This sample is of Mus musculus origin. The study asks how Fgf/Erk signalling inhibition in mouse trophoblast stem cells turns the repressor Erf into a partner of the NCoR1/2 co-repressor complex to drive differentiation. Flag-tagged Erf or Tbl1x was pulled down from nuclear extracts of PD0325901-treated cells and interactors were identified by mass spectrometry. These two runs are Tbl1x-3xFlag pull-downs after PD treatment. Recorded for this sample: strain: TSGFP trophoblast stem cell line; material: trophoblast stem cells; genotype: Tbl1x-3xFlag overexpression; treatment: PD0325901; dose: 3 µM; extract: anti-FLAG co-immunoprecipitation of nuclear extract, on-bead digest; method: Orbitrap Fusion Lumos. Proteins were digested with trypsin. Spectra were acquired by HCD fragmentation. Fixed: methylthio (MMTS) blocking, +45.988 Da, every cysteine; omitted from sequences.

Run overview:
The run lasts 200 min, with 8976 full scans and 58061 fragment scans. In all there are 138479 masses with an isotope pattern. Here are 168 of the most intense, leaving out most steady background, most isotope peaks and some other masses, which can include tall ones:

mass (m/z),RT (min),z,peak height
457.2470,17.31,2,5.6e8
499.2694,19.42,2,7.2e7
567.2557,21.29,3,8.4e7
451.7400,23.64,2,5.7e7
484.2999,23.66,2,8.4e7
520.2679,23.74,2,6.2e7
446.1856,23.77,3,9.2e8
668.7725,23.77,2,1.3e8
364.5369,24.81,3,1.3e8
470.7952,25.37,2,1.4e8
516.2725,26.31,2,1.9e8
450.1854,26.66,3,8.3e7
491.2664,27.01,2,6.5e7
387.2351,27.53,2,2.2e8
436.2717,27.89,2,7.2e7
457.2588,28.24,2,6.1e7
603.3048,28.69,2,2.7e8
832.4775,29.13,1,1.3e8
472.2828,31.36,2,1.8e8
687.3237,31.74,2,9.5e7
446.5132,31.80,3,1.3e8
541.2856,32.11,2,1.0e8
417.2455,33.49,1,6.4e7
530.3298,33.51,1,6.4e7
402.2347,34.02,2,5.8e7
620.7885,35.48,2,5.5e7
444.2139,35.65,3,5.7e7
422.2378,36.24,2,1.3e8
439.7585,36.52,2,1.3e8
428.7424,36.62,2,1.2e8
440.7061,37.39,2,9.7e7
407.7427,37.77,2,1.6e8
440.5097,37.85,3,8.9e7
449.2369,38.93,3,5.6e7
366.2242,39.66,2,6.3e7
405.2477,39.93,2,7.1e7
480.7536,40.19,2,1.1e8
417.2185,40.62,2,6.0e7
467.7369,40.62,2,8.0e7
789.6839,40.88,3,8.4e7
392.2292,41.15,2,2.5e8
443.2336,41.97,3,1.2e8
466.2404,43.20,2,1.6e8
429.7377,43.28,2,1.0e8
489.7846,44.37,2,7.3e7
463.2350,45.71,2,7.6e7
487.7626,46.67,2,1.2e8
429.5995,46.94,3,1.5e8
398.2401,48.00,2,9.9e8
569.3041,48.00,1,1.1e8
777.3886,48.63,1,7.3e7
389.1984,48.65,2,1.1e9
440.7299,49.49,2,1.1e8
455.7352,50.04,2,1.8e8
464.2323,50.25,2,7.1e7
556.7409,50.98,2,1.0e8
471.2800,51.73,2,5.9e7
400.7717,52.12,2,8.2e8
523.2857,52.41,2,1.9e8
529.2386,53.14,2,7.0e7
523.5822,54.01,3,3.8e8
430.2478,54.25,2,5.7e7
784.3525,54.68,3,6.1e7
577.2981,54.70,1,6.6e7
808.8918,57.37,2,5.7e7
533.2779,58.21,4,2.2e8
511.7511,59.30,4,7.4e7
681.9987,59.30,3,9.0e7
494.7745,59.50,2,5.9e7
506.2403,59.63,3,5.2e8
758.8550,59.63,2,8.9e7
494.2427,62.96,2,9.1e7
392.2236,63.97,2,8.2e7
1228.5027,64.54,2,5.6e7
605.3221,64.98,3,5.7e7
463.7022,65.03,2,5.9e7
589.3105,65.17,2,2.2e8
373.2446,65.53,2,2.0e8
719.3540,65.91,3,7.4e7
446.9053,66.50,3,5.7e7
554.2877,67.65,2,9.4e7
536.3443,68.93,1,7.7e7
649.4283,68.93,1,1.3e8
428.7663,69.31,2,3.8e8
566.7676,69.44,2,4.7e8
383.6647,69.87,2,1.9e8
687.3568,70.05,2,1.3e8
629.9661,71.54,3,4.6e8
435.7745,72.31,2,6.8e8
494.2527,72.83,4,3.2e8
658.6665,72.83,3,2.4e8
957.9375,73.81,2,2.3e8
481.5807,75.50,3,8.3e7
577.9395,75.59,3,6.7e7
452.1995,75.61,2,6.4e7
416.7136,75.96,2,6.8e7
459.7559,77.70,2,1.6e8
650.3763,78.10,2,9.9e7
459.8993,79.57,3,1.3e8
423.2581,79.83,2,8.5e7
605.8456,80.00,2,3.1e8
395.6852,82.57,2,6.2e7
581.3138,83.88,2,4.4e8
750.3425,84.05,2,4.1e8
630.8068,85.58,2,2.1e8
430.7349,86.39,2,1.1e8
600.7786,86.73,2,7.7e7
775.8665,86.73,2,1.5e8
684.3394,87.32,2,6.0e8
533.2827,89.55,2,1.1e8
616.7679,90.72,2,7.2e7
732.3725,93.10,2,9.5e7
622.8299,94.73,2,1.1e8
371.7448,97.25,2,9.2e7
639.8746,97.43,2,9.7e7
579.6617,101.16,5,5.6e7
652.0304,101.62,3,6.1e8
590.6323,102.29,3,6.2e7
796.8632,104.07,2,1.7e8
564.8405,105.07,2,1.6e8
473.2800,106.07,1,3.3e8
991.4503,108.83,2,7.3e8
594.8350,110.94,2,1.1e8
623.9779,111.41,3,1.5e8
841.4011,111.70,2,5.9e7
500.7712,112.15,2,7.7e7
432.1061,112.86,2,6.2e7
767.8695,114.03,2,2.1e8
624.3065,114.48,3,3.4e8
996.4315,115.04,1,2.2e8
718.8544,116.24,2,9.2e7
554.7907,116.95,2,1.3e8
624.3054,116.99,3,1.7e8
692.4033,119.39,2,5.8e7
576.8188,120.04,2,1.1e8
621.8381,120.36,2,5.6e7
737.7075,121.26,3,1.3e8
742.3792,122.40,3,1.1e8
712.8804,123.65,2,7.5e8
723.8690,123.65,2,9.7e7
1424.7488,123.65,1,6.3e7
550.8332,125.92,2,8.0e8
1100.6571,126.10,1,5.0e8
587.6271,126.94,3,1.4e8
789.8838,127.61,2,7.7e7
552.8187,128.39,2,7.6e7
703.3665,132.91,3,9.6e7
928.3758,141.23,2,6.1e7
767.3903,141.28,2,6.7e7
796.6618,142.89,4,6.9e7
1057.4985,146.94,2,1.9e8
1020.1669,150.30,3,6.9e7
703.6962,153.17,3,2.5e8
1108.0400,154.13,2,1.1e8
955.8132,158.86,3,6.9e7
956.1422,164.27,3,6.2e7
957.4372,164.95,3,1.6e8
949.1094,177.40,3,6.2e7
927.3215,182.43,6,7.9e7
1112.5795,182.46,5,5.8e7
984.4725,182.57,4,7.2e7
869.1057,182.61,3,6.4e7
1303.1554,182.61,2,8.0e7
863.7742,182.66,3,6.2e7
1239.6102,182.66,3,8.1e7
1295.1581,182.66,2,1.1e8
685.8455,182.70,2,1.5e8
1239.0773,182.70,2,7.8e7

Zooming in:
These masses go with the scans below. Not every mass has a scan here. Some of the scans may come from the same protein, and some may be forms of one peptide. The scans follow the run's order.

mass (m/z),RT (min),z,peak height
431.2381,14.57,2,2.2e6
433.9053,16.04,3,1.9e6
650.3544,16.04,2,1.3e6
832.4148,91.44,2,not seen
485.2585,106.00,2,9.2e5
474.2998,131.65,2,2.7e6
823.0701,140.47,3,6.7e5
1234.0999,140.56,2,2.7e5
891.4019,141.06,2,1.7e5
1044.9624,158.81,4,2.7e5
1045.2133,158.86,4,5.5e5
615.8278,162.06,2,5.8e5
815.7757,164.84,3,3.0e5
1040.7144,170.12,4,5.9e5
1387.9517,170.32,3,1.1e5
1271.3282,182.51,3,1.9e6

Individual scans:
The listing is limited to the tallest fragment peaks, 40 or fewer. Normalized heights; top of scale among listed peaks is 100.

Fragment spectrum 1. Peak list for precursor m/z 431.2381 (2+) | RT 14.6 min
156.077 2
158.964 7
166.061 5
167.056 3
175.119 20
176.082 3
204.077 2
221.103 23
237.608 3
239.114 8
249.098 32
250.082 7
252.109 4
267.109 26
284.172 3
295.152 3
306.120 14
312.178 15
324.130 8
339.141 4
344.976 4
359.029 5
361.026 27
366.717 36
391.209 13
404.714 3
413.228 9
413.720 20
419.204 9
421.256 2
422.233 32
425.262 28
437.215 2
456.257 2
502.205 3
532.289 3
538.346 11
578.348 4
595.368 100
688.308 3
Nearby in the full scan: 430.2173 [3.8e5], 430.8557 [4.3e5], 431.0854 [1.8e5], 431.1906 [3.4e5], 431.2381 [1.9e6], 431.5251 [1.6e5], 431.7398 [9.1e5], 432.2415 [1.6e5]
Putative IDs:
1) EHGIIHR	high
Protein: Inactive tyrosine-protein kinase PRAG1 (Prag1, Q571I4)
Peak annotations:
y5 595.368
y6²⁺ 366.717
b2-H2O 249.098
prec-H2O²⁺ 422.233
y3 425.262
b2 267.109
y1 175.119
y2 312.178
b3-H2O 306.120
y4 538.346
b4-H2O 419.204
b3 324.130
a2 239.114
y2-NH3 295.152
b5-H2O 532.289
b4 437.215
internal HGII 421.256

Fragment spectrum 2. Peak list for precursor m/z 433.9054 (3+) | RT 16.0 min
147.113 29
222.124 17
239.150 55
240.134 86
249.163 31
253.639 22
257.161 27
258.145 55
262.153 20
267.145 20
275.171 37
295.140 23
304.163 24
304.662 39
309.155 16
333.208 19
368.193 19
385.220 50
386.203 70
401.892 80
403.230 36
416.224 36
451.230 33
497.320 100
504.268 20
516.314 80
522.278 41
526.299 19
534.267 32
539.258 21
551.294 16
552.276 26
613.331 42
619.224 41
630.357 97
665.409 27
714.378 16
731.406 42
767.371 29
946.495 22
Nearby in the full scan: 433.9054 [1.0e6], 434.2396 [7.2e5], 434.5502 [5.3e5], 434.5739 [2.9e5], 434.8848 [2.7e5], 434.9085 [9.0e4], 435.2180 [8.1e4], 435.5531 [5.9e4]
Putative IDs:
1) QKPGGTTNLQQK	high
Protein: Inactive tyrosine-protein kinase PRAG1 (Prag1, Q571I4)
Peak annotations:
y5 630.357
b2-NH3 240.134
y4 516.314
y3-NH3 386.203
b2-H2O 239.150
y2-NH3 258.145
y3-H2O 385.220
y5-NH3 613.331
y6 731.406
y10²⁺ 522.278
y2 275.171
y3 403.230
b5-NH3 451.230
y1 147.113
b8-NH3 767.371
b2 257.161
b6-NH3 552.276
y9 946.495
b10-H2O²⁺ 504.268
b6-H2O 551.294
y6-NH3 714.378

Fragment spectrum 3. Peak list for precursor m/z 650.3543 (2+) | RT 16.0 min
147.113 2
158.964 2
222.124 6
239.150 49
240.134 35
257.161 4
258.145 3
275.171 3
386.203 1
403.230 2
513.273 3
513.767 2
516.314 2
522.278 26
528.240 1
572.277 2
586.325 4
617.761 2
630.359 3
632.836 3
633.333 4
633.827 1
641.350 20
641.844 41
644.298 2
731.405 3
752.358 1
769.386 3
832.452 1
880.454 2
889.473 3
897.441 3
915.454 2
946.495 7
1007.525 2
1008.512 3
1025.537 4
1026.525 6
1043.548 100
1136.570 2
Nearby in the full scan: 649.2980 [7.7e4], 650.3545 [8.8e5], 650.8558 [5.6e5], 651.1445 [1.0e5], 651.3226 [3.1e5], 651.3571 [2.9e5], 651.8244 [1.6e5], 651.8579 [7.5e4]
Same neutral mass as scan 2, at another charge and at about the same time. Shared peaks include that scan's y1, y2, y3, y4, y5, y6, y9 and y10²⁺.
Putative IDs:
1) QKPGGTTNLQQK	high
Protein: Inactive tyrosine-protein kinase PRAG1 (Prag1, Q571I4)
Peak annotations:
y10 1043.548
b2-H2O 239.150
prec-NH3²⁺ 641.844
b2-NH3 240.134
y10²⁺ 522.278
prec-H2O²⁺ 641.350
y9 946.495
y10-NH3 1026.525
b10 1025.537
y11²⁺ 586.325
b2 257.161
y8 889.473
y2-NH3 258.145
b10-NH3 1008.512
y2 275.171
y6 731.405
y5 630.359
b10²⁺ 513.273
y4 516.314
y10-NH3²⁺ 513.767
y1 147.113
b9-NH3 880.454
b10-H2O 1007.525
y3 403.230
b11-NH3 1136.570
y7 832.452
y3-NH3 386.203
internal PGGTTN 528.240

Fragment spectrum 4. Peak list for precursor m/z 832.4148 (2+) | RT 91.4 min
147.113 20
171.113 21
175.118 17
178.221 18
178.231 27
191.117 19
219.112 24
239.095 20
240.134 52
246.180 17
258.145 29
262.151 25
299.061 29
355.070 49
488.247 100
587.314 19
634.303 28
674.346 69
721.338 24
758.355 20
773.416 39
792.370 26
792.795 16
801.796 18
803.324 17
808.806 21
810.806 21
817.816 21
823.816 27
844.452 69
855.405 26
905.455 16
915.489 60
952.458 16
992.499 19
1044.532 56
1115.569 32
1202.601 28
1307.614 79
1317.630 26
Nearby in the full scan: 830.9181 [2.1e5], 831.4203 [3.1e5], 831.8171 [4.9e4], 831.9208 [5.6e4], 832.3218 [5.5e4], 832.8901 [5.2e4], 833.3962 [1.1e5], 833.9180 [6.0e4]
Putative IDs:
1) VASVPSSMLASPDTSSK	high
Protein: Inactive tyrosine-protein kinase PRAG1 (Prag1, Q571I4)
Peak annotations:
y13 1307.614
b3-H2O 240.134
b3 258.145
y6 634.303
y8 792.370
y7 721.338
b2 171.113
y1 147.113
y9 905.455

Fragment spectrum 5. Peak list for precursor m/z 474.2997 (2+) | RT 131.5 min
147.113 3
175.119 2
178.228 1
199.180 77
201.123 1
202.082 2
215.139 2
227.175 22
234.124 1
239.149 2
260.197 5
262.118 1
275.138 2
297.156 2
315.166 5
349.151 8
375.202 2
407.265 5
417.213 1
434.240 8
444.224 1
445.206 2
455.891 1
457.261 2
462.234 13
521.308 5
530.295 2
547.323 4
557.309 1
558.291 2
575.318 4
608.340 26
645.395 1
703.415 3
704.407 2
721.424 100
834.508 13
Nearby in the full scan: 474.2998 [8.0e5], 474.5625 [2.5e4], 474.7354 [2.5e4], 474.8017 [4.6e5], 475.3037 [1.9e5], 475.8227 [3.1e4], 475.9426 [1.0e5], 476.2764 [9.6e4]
Putative IDs:
1) LIISNFLK	high
Protein: Inactive tyrosine-protein kinase PRAG1 (Prag1, Q571I4) (or a close relative)
Peak annotations:
y6 721.424
a2 199.180
y5 608.340
b2 227.175
y7 834.508
internal ISNF 462.234
internal SNF 349.151
y2 260.197
internal ISN 315.166
y4 521.308
y3 407.265
y1 147.113
y6-H2O 703.415
internal SN 202.082
internal ISN-H2O 297.156
internal NFL 375.202
internal NF 262.118
internal NF-CO 234.124
internal IS 201.123

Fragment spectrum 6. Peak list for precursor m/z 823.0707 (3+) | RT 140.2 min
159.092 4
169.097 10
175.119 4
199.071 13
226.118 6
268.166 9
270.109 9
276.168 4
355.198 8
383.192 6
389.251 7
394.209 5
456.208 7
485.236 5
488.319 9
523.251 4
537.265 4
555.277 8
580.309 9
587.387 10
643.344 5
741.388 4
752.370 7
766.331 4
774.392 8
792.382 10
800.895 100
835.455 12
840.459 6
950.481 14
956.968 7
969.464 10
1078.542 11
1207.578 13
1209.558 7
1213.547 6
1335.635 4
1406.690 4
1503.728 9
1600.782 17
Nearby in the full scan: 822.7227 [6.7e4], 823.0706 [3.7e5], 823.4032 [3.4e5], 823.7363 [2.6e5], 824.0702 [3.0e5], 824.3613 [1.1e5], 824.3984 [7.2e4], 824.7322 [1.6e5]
Putative IDs:
1) DTAPAVSPQPPAQEQDCVVVITR	high
Protein: Inactive tyrosine-protein kinase PRAG1 (Prag1, Q571I4)
Peak annotations:
y14²⁺ 800.895
y14 1600.782
y8 950.481
b2-H2O 199.071
y10 1207.578
y7 835.455
y9 1078.542
y5 587.387
internal AP 169.097
y14-NH3²⁺ 792.382
y4 488.319
y13 1503.728
b3-H2O 270.109
internal PAVSPQ 580.309
internal PAV 268.166
b6 555.277
internal PAVS 355.198
b5 456.208
y17²⁺ 956.968
y3 389.251
y13²⁺ 752.370
internal PQ 226.118
internal QPPA 394.209
b6-H2O 537.265
y11 1335.635
y2 276.168
y1 175.119
internal PPAQE 523.251

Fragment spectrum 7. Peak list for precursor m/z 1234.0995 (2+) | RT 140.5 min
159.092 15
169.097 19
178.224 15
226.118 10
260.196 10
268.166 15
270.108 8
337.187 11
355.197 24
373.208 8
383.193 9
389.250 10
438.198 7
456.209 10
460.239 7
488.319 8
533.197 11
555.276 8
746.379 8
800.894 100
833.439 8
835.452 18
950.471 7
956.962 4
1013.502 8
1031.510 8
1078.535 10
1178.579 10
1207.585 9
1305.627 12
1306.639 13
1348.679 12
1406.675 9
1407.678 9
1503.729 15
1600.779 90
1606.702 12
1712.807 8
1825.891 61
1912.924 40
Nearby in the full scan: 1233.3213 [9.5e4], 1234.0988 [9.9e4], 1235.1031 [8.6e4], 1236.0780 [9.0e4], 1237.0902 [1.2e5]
The same neutral mass as scan 6, in a different charge state and at about the same time. The peaks in common include scan 6's y7, y8, y9, y10, y13, y14, y14²⁺ and y17²⁺.
Putative IDs:
1) DTAPAVSPQPPAQEQDCVVVITR	high
Protein: Inactive tyrosine-protein kinase PRAG1 (Prag1, Q571I4)
Peak annotations:
y14²⁺ 800.894
y14 1600.779
y16 1825.891
y17 1912.924
internal PAVS 355.197
internal AP 169.097
y7 835.452
y13 1503.729
internal PAV 268.166
b5 456.209
y3 389.250
y9 1078.535
internal PQ 226.118
y10 1207.585
y12 13C 1407.678
y12 1406.675
y4 488.319
b6 555.276
b3-H2O 270.108
b5-H2O 438.198
y8 950.471
y17²⁺ 956.962

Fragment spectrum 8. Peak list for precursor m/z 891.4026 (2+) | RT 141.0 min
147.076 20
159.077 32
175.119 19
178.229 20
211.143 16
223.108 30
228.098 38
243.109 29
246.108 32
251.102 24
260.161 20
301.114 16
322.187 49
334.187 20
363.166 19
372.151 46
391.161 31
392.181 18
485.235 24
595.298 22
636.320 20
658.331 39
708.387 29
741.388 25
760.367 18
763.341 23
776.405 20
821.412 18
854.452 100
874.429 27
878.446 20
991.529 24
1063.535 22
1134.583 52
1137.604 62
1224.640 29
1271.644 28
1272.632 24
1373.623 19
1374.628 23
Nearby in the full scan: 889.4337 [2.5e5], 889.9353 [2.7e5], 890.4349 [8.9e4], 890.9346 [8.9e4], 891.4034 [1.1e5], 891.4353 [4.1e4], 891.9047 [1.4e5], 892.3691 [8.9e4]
Putative IDs:
1) SASYCSPSVPVHFNIQ	high
Protein: Inactive tyrosine-protein kinase PRAG1 (Prag1, Q571I4)
Peak annotations:
y7 854.452
y10 1137.604
y5 658.331
b3-H2O 228.098
b2 159.077
b3 246.108
b4-H2O 391.161
internal PVHFNI 708.387
y11 1224.640
y12 13C 1374.628
internal PVHFN 595.298
internal PVH 334.187
y1 147.076
y2 260.161
y12 1373.623

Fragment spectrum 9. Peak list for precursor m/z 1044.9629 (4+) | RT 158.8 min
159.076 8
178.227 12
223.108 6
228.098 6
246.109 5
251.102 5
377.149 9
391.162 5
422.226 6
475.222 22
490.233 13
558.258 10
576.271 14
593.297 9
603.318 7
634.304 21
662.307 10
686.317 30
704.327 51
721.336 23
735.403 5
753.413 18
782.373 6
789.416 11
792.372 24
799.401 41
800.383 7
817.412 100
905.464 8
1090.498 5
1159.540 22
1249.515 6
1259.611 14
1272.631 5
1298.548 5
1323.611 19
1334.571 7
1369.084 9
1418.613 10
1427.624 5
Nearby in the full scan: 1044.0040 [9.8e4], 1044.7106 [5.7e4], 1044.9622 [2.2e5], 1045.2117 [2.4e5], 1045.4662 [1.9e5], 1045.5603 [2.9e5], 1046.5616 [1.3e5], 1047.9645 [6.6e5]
Putative IDs:
1) SASYCSPSVPVHFNIQQDCGHFVASVPSSM[+15.9949]LASPDTSSK via the M+1 peak	low
Protein: Inactive tyrosine-protein kinase PRAG1 (Prag1, Q571I4), if the peptide is right
Peak annotations:
y8 792.372
y7 721.336
y6 634.304
y13 1323.611
y13-CH4SO 1259.611
y13²⁺ 662.307
b26-NH3²⁺ 1418.613
y9 905.464
b2 159.076
b3-H2O 228.098
y4 422.226
b3 246.109
b23²⁺ 1298.548
b4-H2O 391.162

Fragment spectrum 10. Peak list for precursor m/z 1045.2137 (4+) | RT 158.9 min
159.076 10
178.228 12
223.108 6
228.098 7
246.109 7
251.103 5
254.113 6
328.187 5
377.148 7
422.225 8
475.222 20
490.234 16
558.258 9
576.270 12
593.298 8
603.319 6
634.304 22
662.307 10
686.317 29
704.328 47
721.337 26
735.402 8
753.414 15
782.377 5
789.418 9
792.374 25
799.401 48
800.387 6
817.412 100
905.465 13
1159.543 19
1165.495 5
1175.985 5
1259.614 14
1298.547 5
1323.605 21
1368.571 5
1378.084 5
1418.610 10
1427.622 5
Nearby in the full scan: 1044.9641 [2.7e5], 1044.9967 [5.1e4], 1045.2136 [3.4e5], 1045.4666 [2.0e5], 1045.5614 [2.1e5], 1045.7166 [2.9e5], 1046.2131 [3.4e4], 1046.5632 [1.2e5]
Putative IDs:
1) SASYCSPSVPVHFNIQQDCGHFVASVPSSM[+15.9949]LASPDTSSK via the M+2 peak	low
Protein: Inactive tyrosine-protein kinase PRAG1 (Prag1, Q571I4), if the peptide is right
Peak annotations:
y7 721.337
y8 792.374
y6 634.304
y13 1323.605
y13-CH4SO 1259.614
y9 905.465
b26-NH3²⁺ 1418.610
y13²⁺ 662.307
b2 159.076
y4 422.225
b3-H2O 228.098
b3 246.109
b23²⁺ 1298.547
b25-H2O²⁺ 1368.571

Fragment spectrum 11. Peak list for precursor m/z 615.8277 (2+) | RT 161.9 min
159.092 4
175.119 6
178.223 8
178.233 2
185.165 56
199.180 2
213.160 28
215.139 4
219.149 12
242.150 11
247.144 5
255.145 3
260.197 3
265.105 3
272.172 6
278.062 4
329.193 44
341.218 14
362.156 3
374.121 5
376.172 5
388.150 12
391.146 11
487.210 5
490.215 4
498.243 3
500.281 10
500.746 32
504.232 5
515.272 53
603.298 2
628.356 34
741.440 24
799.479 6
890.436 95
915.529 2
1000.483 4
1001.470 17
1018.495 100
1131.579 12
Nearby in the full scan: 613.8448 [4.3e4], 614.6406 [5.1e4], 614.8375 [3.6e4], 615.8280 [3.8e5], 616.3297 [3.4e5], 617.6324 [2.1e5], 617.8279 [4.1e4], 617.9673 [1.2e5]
Putative IDs:
1) VLQCLLWGPR	high
Protein: Inactive tyrosine-protein kinase PRAG1 (Prag1, Q571I4)
Peak annotations:
y8 1018.495
y7 890.436
a2 185.165
y4 515.272
y3 329.193
y5 628.356
b2 213.160
y6 741.440
y8-NH3 1001.470
b3 341.218
y9 1131.579
internal LQ 242.150
internal LQC 391.146
y2 272.172
y1 175.119
internal CLL 376.172
internal LQCL 504.232
b4 490.215
internal QC 278.062
immonium W 159.092
y2-NH3 255.145
y4-NH3 498.243
b5 603.298

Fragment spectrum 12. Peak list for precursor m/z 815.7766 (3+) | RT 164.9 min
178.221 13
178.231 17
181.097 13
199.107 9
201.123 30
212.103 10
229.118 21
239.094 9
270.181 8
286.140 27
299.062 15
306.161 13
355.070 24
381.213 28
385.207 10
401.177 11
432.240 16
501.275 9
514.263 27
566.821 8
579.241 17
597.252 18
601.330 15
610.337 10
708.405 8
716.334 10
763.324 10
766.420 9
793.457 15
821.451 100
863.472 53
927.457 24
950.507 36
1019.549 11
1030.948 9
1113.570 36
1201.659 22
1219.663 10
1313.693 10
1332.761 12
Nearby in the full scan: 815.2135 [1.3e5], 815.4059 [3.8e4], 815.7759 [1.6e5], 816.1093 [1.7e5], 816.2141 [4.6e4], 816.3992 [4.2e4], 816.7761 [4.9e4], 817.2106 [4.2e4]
Putative IDs:
1) REDLPPLPTLSLYSPGLQQLAH	high
Protein: Inactive tyrosine-protein kinase PRAG1 (Prag1, Q571I4)
Peak annotations:
b7 821.451
y8 863.472
y10 1113.570
y9 950.507
internal LS 201.123
b4 514.263
b11-H2O 1201.659
internal DL 229.118
y8²⁺ 432.240
a7 793.457
b11-H2O²⁺ 601.330
b5²⁺ 306.161
internal PT-H2O 181.097
b12 1332.761
b3 401.177
b9 1019.549
y12 1313.693
b11²⁺ 610.337
b11 1219.663
y7 766.420
b9-H2O²⁺ 501.275
internal PT 199.107
b10²⁺ 566.821

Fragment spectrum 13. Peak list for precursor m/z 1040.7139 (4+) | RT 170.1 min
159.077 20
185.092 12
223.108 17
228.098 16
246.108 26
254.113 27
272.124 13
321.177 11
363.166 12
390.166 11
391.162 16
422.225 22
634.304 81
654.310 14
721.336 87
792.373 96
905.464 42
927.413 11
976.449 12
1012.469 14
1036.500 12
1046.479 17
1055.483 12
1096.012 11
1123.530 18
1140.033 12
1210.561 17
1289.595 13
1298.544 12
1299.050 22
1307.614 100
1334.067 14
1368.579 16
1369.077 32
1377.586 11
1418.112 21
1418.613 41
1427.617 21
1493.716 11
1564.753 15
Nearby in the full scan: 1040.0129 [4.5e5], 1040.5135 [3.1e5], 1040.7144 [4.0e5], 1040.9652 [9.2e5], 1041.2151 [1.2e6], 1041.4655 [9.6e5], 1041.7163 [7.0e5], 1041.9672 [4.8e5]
Compared with scan 4, the neutral mass is about 2496.01 Da heavier. Shared peaks include that scan's y6, y7, y8, y9 and y13.
Putative IDs:
1) SASYCSPSVPVHFNIQQDCGHFVASVPSSMLASPDTSSK	fairly high
Protein: Inactive tyrosine-protein kinase PRAG1 (Prag1, Q571I4)
Peak annotations:
y13 1307.614
y8 792.373
y7 721.336
y6 634.304
y9 905.464
b26-NH3²⁺ 1418.613
b25-NH3²⁺ 1369.077
internal SPS-H2O 254.113
b3 246.108
y4 422.225
b23²⁺ 13C 1299.050
b26-H2O²⁺ 1418.112
b2 159.077
y11 1123.530
y12 1210.561
b25-H2O²⁺ 1368.579
b3-H2O 228.098
b4-H2O 391.162
y16 1564.753
y13²⁺ 654.310
b24²⁺ 1334.067
internal SPS 272.124
y13-H2O 1289.595
y10 1036.500
internal SP 185.092
b23²⁺ 1298.544
b25²⁺ 1377.586
y3 321.177
y15 1493.716

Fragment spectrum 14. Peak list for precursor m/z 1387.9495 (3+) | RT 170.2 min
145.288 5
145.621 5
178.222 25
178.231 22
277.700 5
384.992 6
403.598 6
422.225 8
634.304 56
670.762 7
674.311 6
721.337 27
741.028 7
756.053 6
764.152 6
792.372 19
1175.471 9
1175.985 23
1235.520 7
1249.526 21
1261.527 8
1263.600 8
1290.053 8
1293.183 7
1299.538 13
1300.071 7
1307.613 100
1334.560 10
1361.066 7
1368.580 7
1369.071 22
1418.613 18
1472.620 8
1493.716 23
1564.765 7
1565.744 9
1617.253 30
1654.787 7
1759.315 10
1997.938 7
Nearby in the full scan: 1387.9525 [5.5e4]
Putative IDs:
1) SASYCSPSVPVHFN[+0.9840]IQQDCGHFVASVPSSMLASPDTSSK via the M+1 peak	low
2) SASYCSPSVPVHFNIQQDCGHFVASVPSSMLASPDTSSK via the M+2 peak	very low
3) SASYCSPSVPVHFNIQ[+0.9840]QDCGHFVASVPSSMLASPDTSSK via the M+1 peak	very low
4) SASYCSPSVPVHFNIQQ[+0.9840]DCGHFVASVPSSMLASPDTSSK via the M+1 peak	very low
Protein: Inactive tyrosine-protein kinase PRAG1 (Prag1, Q571I4)
Peak annotations (best match):
y13 1307.613
y6 634.304
y30²⁺ 1617.253
y7 721.337
b21²⁺ 1175.985
y15 1493.716
b25-H2O²⁺ 1369.071
b22²⁺ 1249.526
y8 792.372
b26-H2O²⁺ 1418.613
b24²⁺ 1334.560
y4 422.225
b12 1261.527
b23-H2O²⁺ 1290.053
y16 1564.765
y26-NH3²⁺ 1368.580

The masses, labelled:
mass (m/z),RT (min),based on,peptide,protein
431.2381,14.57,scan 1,EHGIIHR,Prag1
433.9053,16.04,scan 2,QKPGGTTNLQQK,Prag1
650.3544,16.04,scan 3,QKPGGTTNLQQK,Prag1
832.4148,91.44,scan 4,VASVPSSMLASPDTSSK,Prag1
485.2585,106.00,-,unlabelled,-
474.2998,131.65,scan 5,LIISNFLK,Prag1 (or a close relative)
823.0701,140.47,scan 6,DTAPAVSPQPPAQEQDCVVVITR,Prag1
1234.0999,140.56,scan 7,DTAPAVSPQPPAQEQDCVVVITR,Prag1
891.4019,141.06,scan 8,SASYCSPSVPVHFNIQ,Prag1
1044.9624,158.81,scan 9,SASYCSPSVPVHFNIQQDCGHFVASVPSSM[+15.9949]LASPDTSSK via the M+1 peak (uncertain),"Prag1, if the peptide is right"
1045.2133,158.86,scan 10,SASYCSPSVPVHFNIQQDCGHFVASVPSSM[+15.9949]LASPDTSSK via the M+2 peak (uncertain),"Prag1, if the peptide is right"
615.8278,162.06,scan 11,VLQCLLWGPR,Prag1
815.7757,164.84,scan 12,REDLPPLPTLSLYSPGLQQLAH,Prag1
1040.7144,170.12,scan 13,SASYCSPSVPVHFNIQQDCGHFVASVPSSMLASPDTSSK,Prag1
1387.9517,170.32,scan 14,SASYCSPSVPVHFN[+0.9840]IQQDCGHFVASVPSSMLASPDTSSK via the M+1 peak (uncertain),Prag1
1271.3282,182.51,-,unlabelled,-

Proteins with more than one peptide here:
- Scans 1, 2, 3, 4, 5, 6, 7, 8, 11, 12, 13 and 14: 9 peptides of Inactive tyrosine-protein kinase PRAG1 (Prag1, Q571I4). These scans cover residues 1011-1072, 1117-1123, 1179-1186, 1189-1200, 1251-1272 and 1291-1300 of its 1373 residues. 1 of the peptides could also come from a close relative. Scans 9 and 10 may belong here too.